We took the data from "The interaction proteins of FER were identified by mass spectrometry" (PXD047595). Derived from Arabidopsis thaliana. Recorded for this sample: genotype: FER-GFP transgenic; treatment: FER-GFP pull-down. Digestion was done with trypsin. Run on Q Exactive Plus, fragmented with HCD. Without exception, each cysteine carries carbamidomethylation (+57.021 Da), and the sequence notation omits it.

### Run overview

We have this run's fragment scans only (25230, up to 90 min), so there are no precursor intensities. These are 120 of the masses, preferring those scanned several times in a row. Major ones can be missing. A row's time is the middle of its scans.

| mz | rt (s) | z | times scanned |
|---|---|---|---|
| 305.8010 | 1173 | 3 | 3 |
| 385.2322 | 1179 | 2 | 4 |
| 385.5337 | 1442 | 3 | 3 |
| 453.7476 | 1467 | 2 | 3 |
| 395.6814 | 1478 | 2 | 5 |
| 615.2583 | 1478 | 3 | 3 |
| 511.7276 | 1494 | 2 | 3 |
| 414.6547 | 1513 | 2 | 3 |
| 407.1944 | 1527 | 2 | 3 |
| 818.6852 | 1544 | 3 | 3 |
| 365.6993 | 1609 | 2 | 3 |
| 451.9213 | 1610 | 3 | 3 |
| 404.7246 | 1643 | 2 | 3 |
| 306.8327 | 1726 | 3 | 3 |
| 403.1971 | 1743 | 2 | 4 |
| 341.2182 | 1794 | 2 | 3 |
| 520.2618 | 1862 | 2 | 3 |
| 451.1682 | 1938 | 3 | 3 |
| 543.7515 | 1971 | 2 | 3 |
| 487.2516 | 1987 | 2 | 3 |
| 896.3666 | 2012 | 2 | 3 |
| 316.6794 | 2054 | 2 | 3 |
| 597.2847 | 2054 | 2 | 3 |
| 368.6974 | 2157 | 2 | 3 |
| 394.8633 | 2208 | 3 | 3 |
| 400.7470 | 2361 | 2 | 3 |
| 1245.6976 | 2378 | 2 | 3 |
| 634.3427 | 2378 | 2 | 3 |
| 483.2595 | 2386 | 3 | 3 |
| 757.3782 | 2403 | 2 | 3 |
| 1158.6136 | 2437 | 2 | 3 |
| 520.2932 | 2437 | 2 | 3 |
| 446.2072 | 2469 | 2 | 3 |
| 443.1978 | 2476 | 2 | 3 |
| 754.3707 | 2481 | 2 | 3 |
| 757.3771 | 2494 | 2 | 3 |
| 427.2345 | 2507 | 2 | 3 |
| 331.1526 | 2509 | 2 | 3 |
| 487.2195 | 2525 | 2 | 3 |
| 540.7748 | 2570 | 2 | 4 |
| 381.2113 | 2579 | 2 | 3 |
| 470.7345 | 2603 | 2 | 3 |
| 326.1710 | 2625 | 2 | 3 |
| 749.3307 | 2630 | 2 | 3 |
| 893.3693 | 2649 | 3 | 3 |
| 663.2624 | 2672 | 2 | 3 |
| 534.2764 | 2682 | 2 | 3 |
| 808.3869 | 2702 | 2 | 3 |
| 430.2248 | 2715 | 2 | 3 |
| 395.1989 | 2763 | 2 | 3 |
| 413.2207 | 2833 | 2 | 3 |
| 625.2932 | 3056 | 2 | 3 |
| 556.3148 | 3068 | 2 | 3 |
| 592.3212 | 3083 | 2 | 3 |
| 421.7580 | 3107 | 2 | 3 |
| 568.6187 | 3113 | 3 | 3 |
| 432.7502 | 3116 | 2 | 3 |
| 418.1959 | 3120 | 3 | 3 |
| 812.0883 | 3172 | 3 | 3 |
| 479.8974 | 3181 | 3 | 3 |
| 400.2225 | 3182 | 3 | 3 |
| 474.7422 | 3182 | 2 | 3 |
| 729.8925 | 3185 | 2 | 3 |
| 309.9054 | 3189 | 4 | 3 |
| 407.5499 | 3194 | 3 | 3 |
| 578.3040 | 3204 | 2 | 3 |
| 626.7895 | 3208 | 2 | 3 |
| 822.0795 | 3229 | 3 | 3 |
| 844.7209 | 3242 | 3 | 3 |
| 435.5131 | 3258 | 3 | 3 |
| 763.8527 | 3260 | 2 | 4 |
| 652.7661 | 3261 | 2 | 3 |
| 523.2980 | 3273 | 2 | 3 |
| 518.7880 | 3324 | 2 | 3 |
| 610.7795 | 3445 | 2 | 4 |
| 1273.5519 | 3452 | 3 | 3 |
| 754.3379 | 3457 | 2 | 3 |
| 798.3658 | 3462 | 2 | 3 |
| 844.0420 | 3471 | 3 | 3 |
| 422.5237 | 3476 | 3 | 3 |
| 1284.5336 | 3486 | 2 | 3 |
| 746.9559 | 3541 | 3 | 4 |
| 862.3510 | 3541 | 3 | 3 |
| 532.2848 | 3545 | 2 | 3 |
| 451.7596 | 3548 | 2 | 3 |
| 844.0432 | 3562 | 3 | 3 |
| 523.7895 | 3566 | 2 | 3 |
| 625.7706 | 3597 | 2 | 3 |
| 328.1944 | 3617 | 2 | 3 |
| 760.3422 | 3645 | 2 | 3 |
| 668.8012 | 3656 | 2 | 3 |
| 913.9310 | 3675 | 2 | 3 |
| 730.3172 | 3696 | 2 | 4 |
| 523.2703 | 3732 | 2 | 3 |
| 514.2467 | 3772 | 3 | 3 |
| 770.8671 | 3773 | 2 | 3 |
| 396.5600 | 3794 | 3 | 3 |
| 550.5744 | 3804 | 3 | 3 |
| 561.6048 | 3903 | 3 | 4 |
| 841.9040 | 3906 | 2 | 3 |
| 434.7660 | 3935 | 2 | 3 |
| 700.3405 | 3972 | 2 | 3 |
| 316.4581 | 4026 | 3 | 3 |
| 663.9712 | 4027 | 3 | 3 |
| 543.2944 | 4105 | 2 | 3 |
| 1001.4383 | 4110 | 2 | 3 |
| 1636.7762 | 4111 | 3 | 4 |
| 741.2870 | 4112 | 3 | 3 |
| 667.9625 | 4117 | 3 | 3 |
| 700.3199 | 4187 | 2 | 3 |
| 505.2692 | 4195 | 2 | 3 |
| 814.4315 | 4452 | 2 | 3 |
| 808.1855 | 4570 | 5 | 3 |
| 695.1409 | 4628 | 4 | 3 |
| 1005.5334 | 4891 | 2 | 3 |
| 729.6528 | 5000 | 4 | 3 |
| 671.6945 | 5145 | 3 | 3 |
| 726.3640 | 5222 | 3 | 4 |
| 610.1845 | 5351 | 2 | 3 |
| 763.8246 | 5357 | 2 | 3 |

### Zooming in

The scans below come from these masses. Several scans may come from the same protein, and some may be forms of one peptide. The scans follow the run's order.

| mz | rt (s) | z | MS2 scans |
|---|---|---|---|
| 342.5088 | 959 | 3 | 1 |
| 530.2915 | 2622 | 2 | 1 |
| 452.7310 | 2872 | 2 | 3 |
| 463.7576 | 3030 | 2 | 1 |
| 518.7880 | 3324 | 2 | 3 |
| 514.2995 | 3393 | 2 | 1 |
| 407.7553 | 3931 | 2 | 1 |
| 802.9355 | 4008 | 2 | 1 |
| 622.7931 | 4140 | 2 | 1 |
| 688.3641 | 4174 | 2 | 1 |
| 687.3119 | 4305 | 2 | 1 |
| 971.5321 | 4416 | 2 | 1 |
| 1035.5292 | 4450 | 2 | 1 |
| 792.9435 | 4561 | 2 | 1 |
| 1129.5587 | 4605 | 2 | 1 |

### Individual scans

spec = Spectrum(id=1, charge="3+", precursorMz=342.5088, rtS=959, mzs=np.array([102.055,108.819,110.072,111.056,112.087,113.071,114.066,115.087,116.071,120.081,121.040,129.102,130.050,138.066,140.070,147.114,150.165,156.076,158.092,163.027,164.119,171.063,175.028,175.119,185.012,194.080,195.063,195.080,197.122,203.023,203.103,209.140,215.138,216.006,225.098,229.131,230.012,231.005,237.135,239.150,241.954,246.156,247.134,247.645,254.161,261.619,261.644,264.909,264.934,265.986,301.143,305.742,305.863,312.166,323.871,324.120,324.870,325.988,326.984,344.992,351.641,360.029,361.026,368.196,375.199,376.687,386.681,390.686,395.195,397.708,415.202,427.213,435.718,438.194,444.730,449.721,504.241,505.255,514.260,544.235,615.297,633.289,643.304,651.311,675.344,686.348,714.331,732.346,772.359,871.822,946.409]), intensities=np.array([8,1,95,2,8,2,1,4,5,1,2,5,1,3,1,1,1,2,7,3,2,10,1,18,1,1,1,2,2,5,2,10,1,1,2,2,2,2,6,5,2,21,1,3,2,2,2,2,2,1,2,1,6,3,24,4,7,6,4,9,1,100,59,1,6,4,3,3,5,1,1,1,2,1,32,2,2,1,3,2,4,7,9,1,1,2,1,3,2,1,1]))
Peptide candidates: {"HVREEEAR": "99%"}
Source protein: Cytochrome P450 83A1 (CYP83A1, P48421)
Ion assignments: 102.055 is E immonium, 110.072 is H immonium, 112.087 is R-NH3 immonium, 158.092 is y1-NH3, 175.119 is y1, 197.122 is b3++, 209.140 is a2, 229.131 is y2-NH3, 237.135 is b2, 246.156 is y2, 261.644 is b4++, 375.199 is y3, 386.681 is y6-NH3++, 390.686 is b6++, 395.195 is y6++, 444.730 is y7++, 504.241 is y4, 505.255 is b4-NH3, 514.260 is internal VREE, 544.235 is internal REEE, 633.289 is y5, 772.359 is y6-NH3

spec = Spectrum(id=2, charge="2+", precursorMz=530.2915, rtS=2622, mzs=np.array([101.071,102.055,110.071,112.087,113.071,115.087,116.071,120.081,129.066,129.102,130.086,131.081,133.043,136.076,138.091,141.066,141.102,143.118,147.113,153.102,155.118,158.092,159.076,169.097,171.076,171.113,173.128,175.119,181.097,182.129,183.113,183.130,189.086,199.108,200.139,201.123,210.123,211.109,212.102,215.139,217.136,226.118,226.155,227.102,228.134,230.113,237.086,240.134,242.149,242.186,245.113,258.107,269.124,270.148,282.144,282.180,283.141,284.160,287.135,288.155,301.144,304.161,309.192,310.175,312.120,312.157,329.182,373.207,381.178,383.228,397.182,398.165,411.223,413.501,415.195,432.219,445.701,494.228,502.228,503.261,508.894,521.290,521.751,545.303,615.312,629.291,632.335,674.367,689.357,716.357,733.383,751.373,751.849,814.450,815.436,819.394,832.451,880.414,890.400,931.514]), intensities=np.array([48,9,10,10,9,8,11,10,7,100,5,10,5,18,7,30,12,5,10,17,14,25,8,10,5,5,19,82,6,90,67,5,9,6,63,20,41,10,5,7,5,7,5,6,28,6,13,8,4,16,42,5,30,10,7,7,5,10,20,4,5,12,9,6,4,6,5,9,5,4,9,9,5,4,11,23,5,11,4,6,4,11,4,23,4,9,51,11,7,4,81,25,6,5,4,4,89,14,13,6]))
Peptide candidates: {"QVVTSLQER": "99%"}
Source protein: ATP synthase subunit alpha, chloroplastic (atpA, P56757)
Ion assignments: 101.071 is a1, 102.055 is E immonium, 112.087 is R-NH3 immonium, 158.092 is y1-NH3, 171.076 is internal TS-H2O, 173.128 is internal VT-CO, 175.119 is y1, 183.113 is internal VT-H2O, 189.086 is internal TS, 200.139 is a2, 201.123 is internal VT, 210.123 is b2-H2O, 211.109 is b2-NH3, 228.134 is b2, 230.113 is internal QE-CO, 242.149 is internal LQ, 258.107 is internal QE, 287.135 is y2-NH3, 288.155 is internal VTS, 304.161 is y2, 309.192 is b3-H2O, 310.175 is b3-NH3, 329.182 is internal SLQ, 411.223 is b4-NH3, 415.195 is y3-NH3, 432.219 is y3, 521.290 is precursor-H2O++, 545.303 is y4, 615.312 is y5-NH3, 632.335 is y5, 716.357 is y6-NH3, 733.383 is y6, 832.451 is y7, 931.514 is y8

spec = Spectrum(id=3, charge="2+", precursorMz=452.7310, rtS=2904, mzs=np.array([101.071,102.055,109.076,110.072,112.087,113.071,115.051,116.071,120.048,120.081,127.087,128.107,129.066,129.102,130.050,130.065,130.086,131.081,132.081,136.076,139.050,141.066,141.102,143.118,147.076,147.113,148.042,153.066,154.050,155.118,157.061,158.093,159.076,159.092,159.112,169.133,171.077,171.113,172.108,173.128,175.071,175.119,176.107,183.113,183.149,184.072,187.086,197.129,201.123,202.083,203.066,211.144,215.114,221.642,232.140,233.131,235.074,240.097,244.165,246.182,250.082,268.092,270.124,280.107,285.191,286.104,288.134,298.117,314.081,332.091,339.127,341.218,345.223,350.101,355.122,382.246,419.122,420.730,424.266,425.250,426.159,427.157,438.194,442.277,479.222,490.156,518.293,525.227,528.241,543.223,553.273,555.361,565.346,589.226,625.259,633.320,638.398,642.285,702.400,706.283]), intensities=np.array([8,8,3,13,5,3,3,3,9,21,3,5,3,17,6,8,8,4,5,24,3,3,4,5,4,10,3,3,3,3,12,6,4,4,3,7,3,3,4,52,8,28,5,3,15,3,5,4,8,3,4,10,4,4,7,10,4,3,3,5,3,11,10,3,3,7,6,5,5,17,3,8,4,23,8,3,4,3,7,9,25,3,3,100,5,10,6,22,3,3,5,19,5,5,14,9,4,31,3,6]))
Peptide candidates: {"DSM(ox)IPIGR": "99%"}
Source protein: ATP synthase subunit alpha, chloroplastic (atpA, P56757)
Ion assignments: 112.087 is R-NH3 immonium, 158.093 is y1-NH3, 175.071 is a2, 175.119 is y1, 203.066 is b2, 215.114 is y2-NH3, 221.642 is y4++, 232.140 is y2, 286.104 is b3-CH4SO, 332.091 is b3-H2O, 345.223 is y3, 350.101 is b3, 420.730 is precursor-CH4SO++, 424.266 is y4-H2O, 425.250 is y4-NH3, 442.277 is y4, 555.361 is y5, 638.398 is y6-CH4SO, 702.400 is y6

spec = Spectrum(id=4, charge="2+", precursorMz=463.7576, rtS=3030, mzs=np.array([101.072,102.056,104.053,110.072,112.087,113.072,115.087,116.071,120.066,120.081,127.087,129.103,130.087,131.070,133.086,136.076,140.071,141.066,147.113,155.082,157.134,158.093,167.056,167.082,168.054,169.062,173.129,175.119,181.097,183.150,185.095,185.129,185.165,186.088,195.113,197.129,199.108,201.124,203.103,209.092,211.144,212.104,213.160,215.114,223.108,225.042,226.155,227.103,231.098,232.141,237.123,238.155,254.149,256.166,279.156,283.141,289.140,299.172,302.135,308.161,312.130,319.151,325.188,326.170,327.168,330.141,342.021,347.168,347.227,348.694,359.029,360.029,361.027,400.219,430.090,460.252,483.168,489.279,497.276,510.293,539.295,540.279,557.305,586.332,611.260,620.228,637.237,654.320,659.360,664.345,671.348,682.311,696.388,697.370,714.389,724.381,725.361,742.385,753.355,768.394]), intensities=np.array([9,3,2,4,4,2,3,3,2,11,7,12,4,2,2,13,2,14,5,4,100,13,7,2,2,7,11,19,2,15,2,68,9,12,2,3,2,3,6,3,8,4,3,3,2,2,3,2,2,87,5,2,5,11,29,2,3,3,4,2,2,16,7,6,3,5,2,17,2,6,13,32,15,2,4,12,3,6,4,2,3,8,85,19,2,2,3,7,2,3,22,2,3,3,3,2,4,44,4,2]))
Peptide candidates: {"ALANPIDGR": "99%"}
Source protein: ATP synthase subunit alpha, chloroplastic (atpA, P56757)
Ion assignments: 112.087 is R-NH3 immonium, 157.134 is a2, 158.093 is y1-NH3, 175.119 is y1, 183.150 is internal PI-CO, 185.129 is b2, 186.088 is internal AN, 211.144 is internal PI, 212.104 is internal NP, 215.114 is y2-NH3, 232.141 is y2, 238.155 is b3-H2O, 256.166 is b3, 279.156 is y5++, 283.141 is internal ANP, 299.172 is internal LAN, 325.188 is internal NPI, 326.170 is internal PID, 330.141 is y3-NH3, 347.168 is y3, 460.252 is y4, 539.295 is y5-H2O, 540.279 is y5-NH3, 557.305 is y5, 654.320 is y6-NH3, 671.348 is y6, 724.381 is y7-H2O, 725.361 is y7-NH3, 742.385 is y7

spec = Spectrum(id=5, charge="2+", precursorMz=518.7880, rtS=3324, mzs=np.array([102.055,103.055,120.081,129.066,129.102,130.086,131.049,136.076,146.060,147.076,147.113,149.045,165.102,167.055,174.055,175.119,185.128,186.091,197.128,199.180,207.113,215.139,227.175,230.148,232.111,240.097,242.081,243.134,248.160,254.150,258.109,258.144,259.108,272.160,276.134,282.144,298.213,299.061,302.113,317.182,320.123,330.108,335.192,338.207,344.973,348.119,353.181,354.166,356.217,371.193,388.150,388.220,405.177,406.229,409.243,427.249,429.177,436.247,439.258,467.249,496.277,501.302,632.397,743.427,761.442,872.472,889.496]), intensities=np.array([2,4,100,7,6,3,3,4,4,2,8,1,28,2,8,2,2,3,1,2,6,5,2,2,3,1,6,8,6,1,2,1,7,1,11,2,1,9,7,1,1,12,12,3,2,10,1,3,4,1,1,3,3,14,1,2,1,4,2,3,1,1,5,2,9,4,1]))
Peptide candidates: {"FQEIIASTK": "99%"}
Source protein: ATP synthase subunit alpha, chloroplastic (atpA, P56757)
Ion assignments: 102.055 is E immonium, 120.081 is F immonium, 129.102 is y1-H2O, 130.086 is y1-NH3, 147.113 is y1, 185.128 is internal IA, 199.180 is internal II-CO, 215.139 is internal EI-CO, 227.175 is internal II, 230.148 is y2-H2O, 240.097 is internal QE-H2O, 243.134 is internal EI, 248.160 is y2, 254.150 is internal IAS-H2O, 258.109 is internal QE, 259.108 is b2-NH3, 272.160 is internal IAS, 276.134 is b2, 298.213 is internal IIA, 317.182 is y3-H2O, 335.192 is y3, 338.207 is internal EII-H2O, 353.181 is internal QEI-H2O, 356.217 is internal EII, 371.193 is internal QEI, 388.150 is b3-NH3, 388.220 is y4-H2O, 405.177 is b3, 406.229 is y4, 436.247 is y8-H2O++, 501.302 is y5-H2O, 632.397 is y6, 743.427 is y7-H2O, 761.442 is y7, 872.472 is y8-NH3, 889.496 is y8

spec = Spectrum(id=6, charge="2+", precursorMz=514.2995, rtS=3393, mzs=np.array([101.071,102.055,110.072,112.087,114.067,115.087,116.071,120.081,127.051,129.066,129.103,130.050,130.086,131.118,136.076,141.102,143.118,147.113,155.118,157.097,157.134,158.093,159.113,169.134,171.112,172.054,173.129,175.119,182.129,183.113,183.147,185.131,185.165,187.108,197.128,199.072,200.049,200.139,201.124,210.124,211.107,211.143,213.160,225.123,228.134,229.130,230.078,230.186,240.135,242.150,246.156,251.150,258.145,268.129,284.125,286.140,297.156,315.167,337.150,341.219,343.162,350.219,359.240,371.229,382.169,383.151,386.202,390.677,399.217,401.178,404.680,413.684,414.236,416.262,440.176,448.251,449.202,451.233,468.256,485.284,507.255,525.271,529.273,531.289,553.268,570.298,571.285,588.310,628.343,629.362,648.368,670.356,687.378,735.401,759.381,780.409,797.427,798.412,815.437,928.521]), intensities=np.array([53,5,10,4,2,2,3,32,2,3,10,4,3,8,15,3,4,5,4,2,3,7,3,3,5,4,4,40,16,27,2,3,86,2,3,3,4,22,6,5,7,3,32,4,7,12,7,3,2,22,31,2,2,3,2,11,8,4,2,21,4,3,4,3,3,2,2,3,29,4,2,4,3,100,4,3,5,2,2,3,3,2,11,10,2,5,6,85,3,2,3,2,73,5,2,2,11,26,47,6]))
Peptide candidates: {"VLQVGDGIAR": "99%"}
Source protein: ATP synthase subunit alpha, chloroplastic (atpA, P56757)
Ion assignments: 101.071 is Q immonium, 112.087 is R-NH3 immonium, 129.103 is internal VG-CO, 143.118 is internal GI-CO, 157.097 is internal VG, 158.093 is y1-NH3, 171.112 is internal GI, 175.119 is y1, 185.165 is a2, 200.139 is internal QV-CO, 213.160 is b2, 228.134 is internal QV, 229.130 is y2-NH3, 230.078 is internal GDG, 242.150 is internal LQ, 246.156 is y2, 286.140 is internal DGI, 341.219 is b3, 343.162 is internal GDGI, 359.240 is y3, 399.217 is y8-H2O++, 416.262 is y4, 531.289 is y5, 570.298 is y6-H2O, 571.285 is y6-NH3, 588.310 is y6, 670.356 is y7-NH3, 687.378 is y7, 797.427 is y8-H2O, 798.412 is y8-NH3, 815.437 is y8, 928.521 is y9

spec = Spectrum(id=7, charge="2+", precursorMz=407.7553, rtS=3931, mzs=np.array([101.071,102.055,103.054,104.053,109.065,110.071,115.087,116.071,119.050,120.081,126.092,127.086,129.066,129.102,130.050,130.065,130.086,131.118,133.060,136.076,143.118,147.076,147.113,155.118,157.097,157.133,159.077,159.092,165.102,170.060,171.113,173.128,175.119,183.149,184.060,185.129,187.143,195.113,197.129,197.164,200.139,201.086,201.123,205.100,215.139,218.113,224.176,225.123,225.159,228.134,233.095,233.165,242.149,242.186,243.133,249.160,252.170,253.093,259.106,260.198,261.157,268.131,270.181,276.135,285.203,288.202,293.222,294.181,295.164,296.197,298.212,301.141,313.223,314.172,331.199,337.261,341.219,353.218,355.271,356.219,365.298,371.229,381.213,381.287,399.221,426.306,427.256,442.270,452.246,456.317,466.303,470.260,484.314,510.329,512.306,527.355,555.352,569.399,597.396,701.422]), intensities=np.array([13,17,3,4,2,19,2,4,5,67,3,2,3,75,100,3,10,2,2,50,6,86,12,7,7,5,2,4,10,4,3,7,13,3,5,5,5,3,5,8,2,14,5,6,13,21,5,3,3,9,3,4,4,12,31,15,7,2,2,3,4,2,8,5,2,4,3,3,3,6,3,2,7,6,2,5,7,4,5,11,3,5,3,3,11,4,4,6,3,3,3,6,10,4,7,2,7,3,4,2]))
Peptide candidates: {"LKLELAQ": "99%"}
Source protein: ATP synthase subunit alpha, chloroplastic (atpA, P56757) (or a close relative)
Ion assignments: 101.071 is Q immonium, 102.055 is E immonium, 129.066 is y1-H2O, 130.050 is y1-NH3, 147.076 is y1, 201.086 is y2-NH3, 218.113 is y2, 224.176 is b2-H2O, 225.159 is b2-NH3, 242.186 is b2, 314.172 is y3-NH3, 331.199 is y3, 337.261 is b3-H2O, 353.218 is internal KLE-H2O, 355.271 is b3, 356.219 is internal LEL, 371.229 is internal KLE, 427.256 is internal LELA, 456.317 is a4, 466.303 is b4-H2O, 484.314 is b4, 569.399 is a5, 597.396 is b5, 701.422 is y6

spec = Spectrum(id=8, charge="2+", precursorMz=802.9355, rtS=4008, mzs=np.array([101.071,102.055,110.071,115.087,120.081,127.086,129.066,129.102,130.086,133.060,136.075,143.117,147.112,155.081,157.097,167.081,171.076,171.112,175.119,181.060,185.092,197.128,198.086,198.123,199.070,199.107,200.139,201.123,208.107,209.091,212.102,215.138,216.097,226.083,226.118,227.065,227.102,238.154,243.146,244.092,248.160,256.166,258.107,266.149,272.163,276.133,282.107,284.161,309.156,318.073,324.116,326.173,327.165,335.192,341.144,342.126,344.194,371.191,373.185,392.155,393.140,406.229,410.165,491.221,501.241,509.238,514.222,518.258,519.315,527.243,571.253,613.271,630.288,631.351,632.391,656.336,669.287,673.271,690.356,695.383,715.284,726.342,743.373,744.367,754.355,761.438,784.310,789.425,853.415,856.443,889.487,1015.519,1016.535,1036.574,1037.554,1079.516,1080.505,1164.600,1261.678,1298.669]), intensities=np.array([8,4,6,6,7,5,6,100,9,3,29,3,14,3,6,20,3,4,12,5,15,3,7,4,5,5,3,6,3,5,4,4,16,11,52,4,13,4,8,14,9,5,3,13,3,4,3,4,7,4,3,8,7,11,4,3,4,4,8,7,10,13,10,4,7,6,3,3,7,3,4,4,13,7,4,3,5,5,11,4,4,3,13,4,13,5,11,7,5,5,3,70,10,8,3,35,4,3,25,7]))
Relative to scan 5, the neutral mass is about 568.30 Da heavier. Recurring here: that scan's y1, y2, y3, y4, y6, y7 and y8.
Peptide candidates: {"TNKPQFQEIIASTK": "99%"}
Source protein: ATP synthase subunit alpha, chloroplastic (atpA, P56757)
Ion assignments: 101.071 is Q immonium, 102.055 is E immonium, 120.081 is F immonium, 129.102 is y1-H2O, 130.086 is y1-NH3, 147.112 is y1, 198.086 is b2-H2O, 199.070 is b2-NH3, 216.097 is b2, 248.160 is y2, 327.165 is b3-NH3, 335.192 is y3, 344.194 is b3, 406.229 is y4, 519.315 is y5, 631.351 is y11++, 632.391 is y6, 695.383 is y12++, 761.438 is y7, 889.487 is y8, 1036.574 is y9, 1261.678 is y11

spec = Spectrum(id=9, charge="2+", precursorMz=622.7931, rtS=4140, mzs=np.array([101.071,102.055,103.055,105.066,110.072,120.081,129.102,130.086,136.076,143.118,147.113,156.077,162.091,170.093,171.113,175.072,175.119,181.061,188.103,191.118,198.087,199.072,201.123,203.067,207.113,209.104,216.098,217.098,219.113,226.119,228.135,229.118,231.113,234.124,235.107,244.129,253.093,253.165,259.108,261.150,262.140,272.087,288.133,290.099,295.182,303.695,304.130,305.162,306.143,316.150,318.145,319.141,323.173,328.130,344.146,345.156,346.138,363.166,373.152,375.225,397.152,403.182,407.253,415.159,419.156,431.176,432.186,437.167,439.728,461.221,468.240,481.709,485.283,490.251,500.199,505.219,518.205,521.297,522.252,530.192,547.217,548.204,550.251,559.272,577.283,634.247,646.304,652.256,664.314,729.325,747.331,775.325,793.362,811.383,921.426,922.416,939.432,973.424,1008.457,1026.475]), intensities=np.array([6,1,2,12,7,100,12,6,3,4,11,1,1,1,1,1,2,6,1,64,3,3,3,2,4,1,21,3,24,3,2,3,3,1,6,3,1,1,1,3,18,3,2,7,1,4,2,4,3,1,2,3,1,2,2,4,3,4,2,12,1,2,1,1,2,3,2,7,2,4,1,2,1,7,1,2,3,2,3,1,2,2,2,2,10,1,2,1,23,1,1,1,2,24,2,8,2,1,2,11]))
Peptide candidates: {"AFSQFSSDLDK": "99%"}
Source protein: ATP synthase subunit alpha, chloroplastic (atpA, P56757)
Ion assignments: 101.071 is Q immonium, 120.081 is F immonium, 129.102 is y1-H2O, 130.086 is y1-NH3, 147.113 is y1, 175.072 is internal SS, 188.103 is internal SQ-CO, 191.118 is a2, 198.087 is internal SQ-H2O, 201.123 is internal DL-CO, 203.067 is internal SD, 207.113 is internal FS-CO, 216.098 is internal SQ, 217.098 is internal FS-H2O, 219.113 is b2, 229.118 is internal DL, 235.107 is internal FS, 244.129 is y2-H2O, 262.140 is y2, 272.087 is internal SSD-H2O, 288.133 is b3-H2O, 290.099 is internal SSD, 306.143 is b3, 316.150 is internal SDL, 344.146 is internal DLD, 345.156 is internal FSQ-H2O, 363.166 is internal FSQ, 375.225 is y3, 403.182 is internal SSDL, 431.176 is internal SDLD, 437.167 is internal FSSD, 461.221 is y8-H2O++, 490.251 is y4, 559.272 is y5-H2O, 577.283 is y5, 646.304 is y6-H2O, 664.314 is y6, 811.383 is y7, 921.426 is y8-H2O, 922.416 is y8-NH3, 1008.457 is y9-H2O, 1026.475 is y9

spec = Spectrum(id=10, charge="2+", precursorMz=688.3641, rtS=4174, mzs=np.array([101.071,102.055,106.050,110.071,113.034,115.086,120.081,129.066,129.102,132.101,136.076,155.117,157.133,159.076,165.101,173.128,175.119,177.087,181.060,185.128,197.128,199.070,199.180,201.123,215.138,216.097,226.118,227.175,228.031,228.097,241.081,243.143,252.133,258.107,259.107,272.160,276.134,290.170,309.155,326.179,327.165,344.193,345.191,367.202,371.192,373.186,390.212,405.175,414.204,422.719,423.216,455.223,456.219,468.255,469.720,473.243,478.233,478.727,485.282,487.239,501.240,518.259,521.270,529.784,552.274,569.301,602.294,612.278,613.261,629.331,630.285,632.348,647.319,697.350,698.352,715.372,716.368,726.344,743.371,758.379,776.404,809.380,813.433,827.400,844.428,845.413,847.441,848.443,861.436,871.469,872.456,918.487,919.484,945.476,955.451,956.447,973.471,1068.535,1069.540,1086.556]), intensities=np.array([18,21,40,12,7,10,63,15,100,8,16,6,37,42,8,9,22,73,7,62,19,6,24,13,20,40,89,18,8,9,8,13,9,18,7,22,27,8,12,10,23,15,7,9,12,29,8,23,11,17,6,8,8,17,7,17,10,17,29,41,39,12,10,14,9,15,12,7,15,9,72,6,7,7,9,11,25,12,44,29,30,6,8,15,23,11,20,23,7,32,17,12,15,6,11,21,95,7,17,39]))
Against scan 8, this peptide measures about 229.14 Da lighter. Recurring here: scan 8's b2 and b3. Shifted by that mass: that scan's y3 to 106.050 (y1 here), y4 to 177.087 (y2 here), y5 to 290.170 (y3 here).
Peptide candidates: {"TNKPQFQEIIAS": "99%"}
Source protein: ATP synthase subunit alpha, chloroplastic (atpA, P56757)
Ion assignments: 101.071 is Q immonium, 102.055 is E immonium, 106.050 is y1, 120.081 is F immonium, 159.076 is y2-H2O, 177.087 is y2, 199.070 is b2-NH3, 216.097 is b2, 272.160 is y3-H2O, 290.170 is y3, 326.179 is b3-H2O, 327.165 is b3-NH3, 344.193 is b3, 371.192 is internal QEI, 373.186 is internal PQF, 405.175 is internal FQE, 414.204 is b7-NH3++, 422.719 is b7++, 468.255 is internal NKPQ, 478.233 is b8-H2O++, 478.727 is b8-NH3++, 487.239 is b8++, 518.259 is internal FQEI, 552.274 is b5-NH3, 569.301 is b5, 629.331 is y11-NH3++, 630.285 is internal PQFQE, 716.368 is b6, 743.371 is internal PQFQEI, 827.400 is b7-NH3, 844.428 is b7, 945.476 is a8, 956.447 is b8-NH3, 973.471 is b8, 1068.535 is b9-H2O, 1086.556 is b9

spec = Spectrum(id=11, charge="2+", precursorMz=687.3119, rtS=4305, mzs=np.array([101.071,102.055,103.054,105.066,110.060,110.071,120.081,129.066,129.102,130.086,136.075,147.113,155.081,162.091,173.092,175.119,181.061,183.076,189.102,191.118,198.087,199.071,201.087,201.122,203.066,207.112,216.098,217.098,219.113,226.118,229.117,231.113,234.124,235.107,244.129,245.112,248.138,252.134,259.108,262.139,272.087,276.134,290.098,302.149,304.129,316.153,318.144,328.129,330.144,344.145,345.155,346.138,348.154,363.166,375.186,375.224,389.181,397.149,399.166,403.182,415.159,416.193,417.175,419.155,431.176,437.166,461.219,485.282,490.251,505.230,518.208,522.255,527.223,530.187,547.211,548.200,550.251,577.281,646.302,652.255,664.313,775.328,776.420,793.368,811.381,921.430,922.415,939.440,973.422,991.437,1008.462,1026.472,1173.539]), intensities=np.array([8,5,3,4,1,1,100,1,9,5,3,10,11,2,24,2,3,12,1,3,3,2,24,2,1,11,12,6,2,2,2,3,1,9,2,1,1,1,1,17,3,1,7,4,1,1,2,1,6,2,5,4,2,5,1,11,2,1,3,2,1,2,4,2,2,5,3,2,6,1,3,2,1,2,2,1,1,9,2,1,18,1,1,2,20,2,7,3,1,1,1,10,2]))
Against scan 9, the neutral mass is about 129.04 Da heavier. Recurring here: scan 9's y1, y2, y3, y4, y5, y6, y7 and y9. Shifted by that mass: scan 9's b2 to 348.154 (b3 here).
Peptide candidates: {"EAFSQFSSDLDK": "99%"}
Source protein: ATP synthase subunit alpha, chloroplastic (atpA, P56757)
Ion assignments: 101.071 is Q immonium, 102.055 is a1, 120.081 is F immonium, 129.102 is y1-H2O, 130.086 is y1-NH3, 147.113 is y1, 173.092 is a2, 183.076 is b2-H2O, 191.118 is internal AF-CO, 198.087 is internal SQ-H2O, 201.087 is b2, 201.122 is internal DL-CO, 203.066 is internal SD, 207.112 is internal FS-CO, 216.098 is internal SQ, 217.098 is internal FS-H2O, 219.113 is internal AF, 229.117 is internal DL, 235.107 is internal FS, 244.129 is y2-H2O, 245.112 is y2-NH3, 248.138 is internal QF-CO, 262.139 is y2, 272.087 is internal SSD-H2O, 276.134 is internal QF, 290.098 is internal SSD, 330.144 is b3-H2O, 344.145 is internal DLD, 345.155 is internal FSQ-H2O, 348.154 is b3, 363.166 is internal FSQ, 375.224 is y3, 403.182 is internal SSDL, 417.175 is b4-H2O, 431.176 is internal SDLD, 437.166 is internal FSSD, 461.219 is y8-H2O++, 490.251 is y4, 505.230 is y9-NH3++, 577.281 is y5, 646.302 is y6-H2O, 664.313 is y6, 793.368 is y7-H2O, 811.381 is y7, 921.430 is y8-H2O, 922.415 is y8-NH3, 939.440 is y8, 1008.462 is y9-H2O, 1026.472 is y9, 1173.539 is y10

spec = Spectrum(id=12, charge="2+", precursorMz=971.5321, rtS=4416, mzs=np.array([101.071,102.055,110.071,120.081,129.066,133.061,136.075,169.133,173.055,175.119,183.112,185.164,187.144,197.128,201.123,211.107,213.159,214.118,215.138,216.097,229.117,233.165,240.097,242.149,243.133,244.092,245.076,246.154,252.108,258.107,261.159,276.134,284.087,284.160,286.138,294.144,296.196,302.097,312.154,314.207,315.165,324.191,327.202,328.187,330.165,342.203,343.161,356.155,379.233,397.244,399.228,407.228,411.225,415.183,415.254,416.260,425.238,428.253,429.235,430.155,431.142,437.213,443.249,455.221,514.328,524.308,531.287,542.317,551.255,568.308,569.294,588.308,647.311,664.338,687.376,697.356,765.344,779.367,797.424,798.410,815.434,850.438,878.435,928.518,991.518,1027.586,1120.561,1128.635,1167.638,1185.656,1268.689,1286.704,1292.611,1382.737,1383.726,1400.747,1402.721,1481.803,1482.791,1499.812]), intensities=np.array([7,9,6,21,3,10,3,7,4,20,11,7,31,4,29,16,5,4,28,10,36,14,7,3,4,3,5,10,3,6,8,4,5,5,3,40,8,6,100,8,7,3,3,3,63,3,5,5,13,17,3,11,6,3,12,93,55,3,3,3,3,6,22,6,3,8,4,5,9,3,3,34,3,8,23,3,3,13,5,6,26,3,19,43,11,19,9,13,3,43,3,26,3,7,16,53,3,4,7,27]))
Against scan 6, the neutral mass is about 914.47 Da heavier. The peaks in common include scan 6's y1, y2, y4, y5, y6, y7, y8 and y9.
Peptide candidates: {"EVTIVNTGTVLQVGDGIAR": "99%"}
Source protein: ATP synthase subunit alpha, chloroplastic (atpA, P56757)
Ion assignments: 101.071 is Q immonium, 102.055 is a1, 173.055 is internal GD, 175.119 is y1, 185.164 is internal IV-CO, 187.144 is internal TI-CO, 197.128 is internal TI-H2O, 201.123 is a2, 211.107 is b2-H2O, 213.159 is internal IV, 214.118 is internal VN, 215.138 is internal TI, 216.097 is internal NT, 229.117 is b2, 242.149 is internal LQ, 246.154 is y2, 286.138 is internal DGI, 296.196 is internal VTI-H2O, 312.154 is b3-H2O, 314.207 is internal VTI, 315.165 is internal VNT, 327.202 is internal IVN, 330.165 is b3, 343.161 is internal GDGI, 415.254 is a4, 416.260 is y4, 425.238 is b4-H2O, 443.249 is b4, 524.308 is b5-H2O, 531.287 is y5, 542.317 is b5, 588.308 is y6, 687.376 is y7, 797.424 is y8-H2O, 798.410 is y8-NH3, 815.434 is y8, 928.518 is y9, 1027.586 is y10, 1128.635 is y11, 1167.638 is y12-H2O, 1185.656 is y12, 1268.689 is y13-H2O, 1286.704 is y13, 1382.737 is y14-H2O, 1383.726 is y14-NH3, 1400.747 is y14, 1481.803 is y15-H2O, 1482.791 is y15-NH3, 1499.812 is y15

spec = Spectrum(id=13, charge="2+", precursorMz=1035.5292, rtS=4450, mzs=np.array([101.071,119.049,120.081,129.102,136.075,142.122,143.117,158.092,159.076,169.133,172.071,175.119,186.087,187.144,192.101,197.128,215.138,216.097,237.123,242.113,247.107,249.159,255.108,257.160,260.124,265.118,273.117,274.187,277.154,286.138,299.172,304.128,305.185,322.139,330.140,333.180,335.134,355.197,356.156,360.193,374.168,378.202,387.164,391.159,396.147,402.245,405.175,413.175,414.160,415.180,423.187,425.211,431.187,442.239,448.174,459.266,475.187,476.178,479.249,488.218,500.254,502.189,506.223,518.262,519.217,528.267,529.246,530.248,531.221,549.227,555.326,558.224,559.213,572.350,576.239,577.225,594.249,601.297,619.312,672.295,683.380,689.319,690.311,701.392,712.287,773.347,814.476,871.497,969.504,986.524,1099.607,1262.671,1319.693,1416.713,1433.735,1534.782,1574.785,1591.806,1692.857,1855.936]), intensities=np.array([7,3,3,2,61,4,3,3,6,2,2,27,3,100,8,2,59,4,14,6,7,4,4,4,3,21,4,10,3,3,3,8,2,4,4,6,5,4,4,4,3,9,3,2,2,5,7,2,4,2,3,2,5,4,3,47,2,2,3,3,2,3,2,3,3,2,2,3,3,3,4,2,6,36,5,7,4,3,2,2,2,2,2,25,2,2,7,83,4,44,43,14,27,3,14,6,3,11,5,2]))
Peptide candidates: {"TIYTGTNGYLDGLEIGQVR": "99%"}
Source protein: ATP synthase subunit alpha, chloroplastic (atpA, P56757)
Ion assignments: 101.071 is Q immonium, 136.075 is Y immonium, 158.092 is y1-NH3, 159.076 is internal TG, 172.071 is internal NG, 175.119 is y1, 186.087 is internal GQ, 187.144 is a2, 197.128 is b2-H2O, 215.138 is b2, 216.097 is internal TN, 237.123 is internal YT-CO, 242.113 is internal TGT-H2O, 247.107 is internal YT-H2O, 249.159 is internal IY-CO, 255.108 is internal GTN-H2O, 257.160 is y2-NH3, 260.124 is internal TGT, 265.118 is internal YT, 273.117 is internal GTN, 274.187 is y2, 277.154 is internal IY, 286.138 is internal LDG, 299.172 is internal IGQ, 304.128 is internal YTG-H2O, 322.139 is internal YTG, 330.140 is internal GTNG, 335.134 is internal NGY, 360.193 is b3-H2O, 374.168 is internal TGTN, 378.202 is b3, 402.245 is y3, 415.180 is internal DGLE, 423.187 is internal YTGT, 442.239 is y4-NH3, 459.266 is y4, 479.249 is b4, 518.262 is b5-H2O, 555.326 is y5-NH3, 572.350 is y5, 619.312 is b6-H2O, 683.380 is y6-H2O, 701.392 is y6, 814.476 is y7, 871.497 is y8, 969.504 is y9-NH3, 986.524 is y9, 1099.607 is y10, 1262.671 is y11, 1319.693 is y12, 1416.713 is y13-NH3, 1433.735 is y13, 1534.782 is y14, 1574.785 is y15-NH3, 1591.806 is y15, 1692.857 is y16

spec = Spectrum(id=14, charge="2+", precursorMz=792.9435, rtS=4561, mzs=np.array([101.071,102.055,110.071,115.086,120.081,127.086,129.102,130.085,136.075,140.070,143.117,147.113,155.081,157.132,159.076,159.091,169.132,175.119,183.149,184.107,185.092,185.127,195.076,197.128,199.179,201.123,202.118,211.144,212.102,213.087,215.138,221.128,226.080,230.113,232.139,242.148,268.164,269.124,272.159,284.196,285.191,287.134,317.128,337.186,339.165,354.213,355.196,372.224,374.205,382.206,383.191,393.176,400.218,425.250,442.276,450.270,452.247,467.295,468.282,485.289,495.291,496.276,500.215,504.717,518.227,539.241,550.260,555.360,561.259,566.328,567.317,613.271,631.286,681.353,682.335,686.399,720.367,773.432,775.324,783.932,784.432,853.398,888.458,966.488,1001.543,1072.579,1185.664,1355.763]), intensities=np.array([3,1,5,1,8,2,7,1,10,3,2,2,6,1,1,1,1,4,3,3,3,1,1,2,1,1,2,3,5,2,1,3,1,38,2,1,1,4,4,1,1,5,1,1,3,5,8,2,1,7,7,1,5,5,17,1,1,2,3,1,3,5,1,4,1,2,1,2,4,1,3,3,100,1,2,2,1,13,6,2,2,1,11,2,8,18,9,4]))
Relative to scan 3, the neutral mass is about 680.42 Da heavier. The peaks in common include scan 3's y1, y2, y4 and y5.
Peptide candidates: {"QTGLIAIDSMIPIGR": "99%"}
Source protein: ATP synthase subunit alpha, chloroplastic (atpA, P56757)
Ion assignments: 101.071 is a1, 157.132 is internal IA-CO, 159.076 is internal TG, 175.119 is y1, 183.149 is internal IP-CO, 185.127 is internal IA, 202.118 is a2, 211.144 is internal IP, 212.102 is b2-H2O, 213.087 is b2-NH3, 230.113 is b2, 232.139 is y2, 268.164 is internal PIG, 269.124 is b3-H2O, 272.159 is internal TGL, 284.196 is internal GLI, 287.134 is b3, 372.224 is a4, 382.206 is b4-H2O, 383.191 is b4-NH3, 400.218 is b4, 425.250 is y4-NH3, 442.276 is y4, 495.291 is b5-H2O, 496.276 is b5-NH3, 555.360 is y5, 566.328 is b6-H2O, 567.317 is b6-NH3, 686.399 is y6, 773.432 is y7, 783.932 is precursor-H2O++, 784.432 is precursor-NH3++, 888.458 is y8, 1001.543 is y9, 1072.579 is y10, 1185.664 is y11, 1355.763 is y13

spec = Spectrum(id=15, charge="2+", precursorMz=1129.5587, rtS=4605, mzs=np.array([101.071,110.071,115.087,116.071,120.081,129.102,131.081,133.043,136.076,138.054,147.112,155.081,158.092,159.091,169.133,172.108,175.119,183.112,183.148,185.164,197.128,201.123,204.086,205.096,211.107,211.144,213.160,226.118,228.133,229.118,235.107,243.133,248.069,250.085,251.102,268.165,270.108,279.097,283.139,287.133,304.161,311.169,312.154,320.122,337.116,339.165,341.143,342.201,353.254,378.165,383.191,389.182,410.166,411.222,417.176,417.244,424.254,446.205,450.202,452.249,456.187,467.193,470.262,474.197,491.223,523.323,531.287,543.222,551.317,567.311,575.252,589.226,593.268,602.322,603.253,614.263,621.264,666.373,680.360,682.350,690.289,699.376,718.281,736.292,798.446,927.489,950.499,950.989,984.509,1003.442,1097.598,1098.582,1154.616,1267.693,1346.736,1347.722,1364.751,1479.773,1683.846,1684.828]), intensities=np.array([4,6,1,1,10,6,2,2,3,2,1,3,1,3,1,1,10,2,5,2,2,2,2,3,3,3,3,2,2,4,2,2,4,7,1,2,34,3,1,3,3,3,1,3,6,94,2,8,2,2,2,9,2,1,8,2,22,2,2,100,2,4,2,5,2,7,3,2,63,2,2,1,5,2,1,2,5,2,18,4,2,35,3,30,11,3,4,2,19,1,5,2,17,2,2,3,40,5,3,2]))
Peptide candidates: {"SAPGDFGFDPLGLGEVPANLER": "99%"}
Source protein: Chlorophyll a-b binding protein 6, chloroplastic (LHCA1, Q01667)
Ion assignments: 120.081 is F immonium, 131.081 is a2, 158.092 is y1-NH3, 175.119 is y1, 226.118 is internal APG, 228.133 is a3, 268.165 is internal PLG, 270.108 is internal PGD, 283.139 is internal PAN, 287.133 is y2-NH3, 304.161 is y2, 320.122 is internal GDF, 341.143 is internal APGD, 383.191 is internal DPLG, 410.166 is b5-H2O, 417.176 is internal PGDF, 417.244 is y3, 467.193 is internal DFGF, 474.197 is internal PGDFG, 531.287 is y4, 567.311 is internal PLGLGE, 602.322 is y5, 621.264 is internal PGDFGF, 682.350 is y6-NH3, 699.376 is y6, 798.446 is y7, 927.489 is y8, 984.509 is y9, 1097.598 is y10, 1154.616 is y11, 1267.693 is y12, 1346.736 is y13-H2O, 1347.722 is y13-NH3, 1364.751 is y13, 1479.773 is y14

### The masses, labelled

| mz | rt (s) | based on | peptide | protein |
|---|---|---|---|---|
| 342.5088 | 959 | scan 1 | HVREEEAR | CYP83A1 |
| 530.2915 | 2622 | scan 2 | QVVTSLQER | atpA |
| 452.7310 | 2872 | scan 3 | DSM(ox)IPIGR | atpA |
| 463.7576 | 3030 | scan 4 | ALANPIDGR | atpA |
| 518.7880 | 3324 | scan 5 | FQEIIASTK | atpA |
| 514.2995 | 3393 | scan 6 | VLQVGDGIAR | atpA |
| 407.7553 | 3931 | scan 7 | LKLELAQ | atpA (or a close relative) |
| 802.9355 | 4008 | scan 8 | TNKPQFQEIIASTK | atpA |
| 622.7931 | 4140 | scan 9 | AFSQFSSDLDK | atpA |
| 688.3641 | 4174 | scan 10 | TNKPQFQEIIAS | atpA |
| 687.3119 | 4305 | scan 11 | EAFSQFSSDLDK | atpA |
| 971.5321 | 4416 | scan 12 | EVTIVNTGTVLQVGDGIAR | atpA |
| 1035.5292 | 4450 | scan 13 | TIYTGTNGYLDGLEIGQVR | atpA |
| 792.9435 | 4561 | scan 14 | QTGLIAIDSMIPIGR | atpA |
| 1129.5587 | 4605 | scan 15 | SAPGDFGFDPLGLGEVPANLER | LHCA1 |

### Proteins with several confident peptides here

- Scans 2, 3, 4, 5, 6, 7, 8, 9, 10, 11, 12, 13 and 14: 13 peptides of ATP synthase subunit alpha, chloroplastic (atpA, P56757). These scans cover residues 23-41, 111-119, 148-162, 208-216, 383-389, 394-405, 437-455 and 467-480 of its 507 residues. 1 of the peptides could also come from a close relative.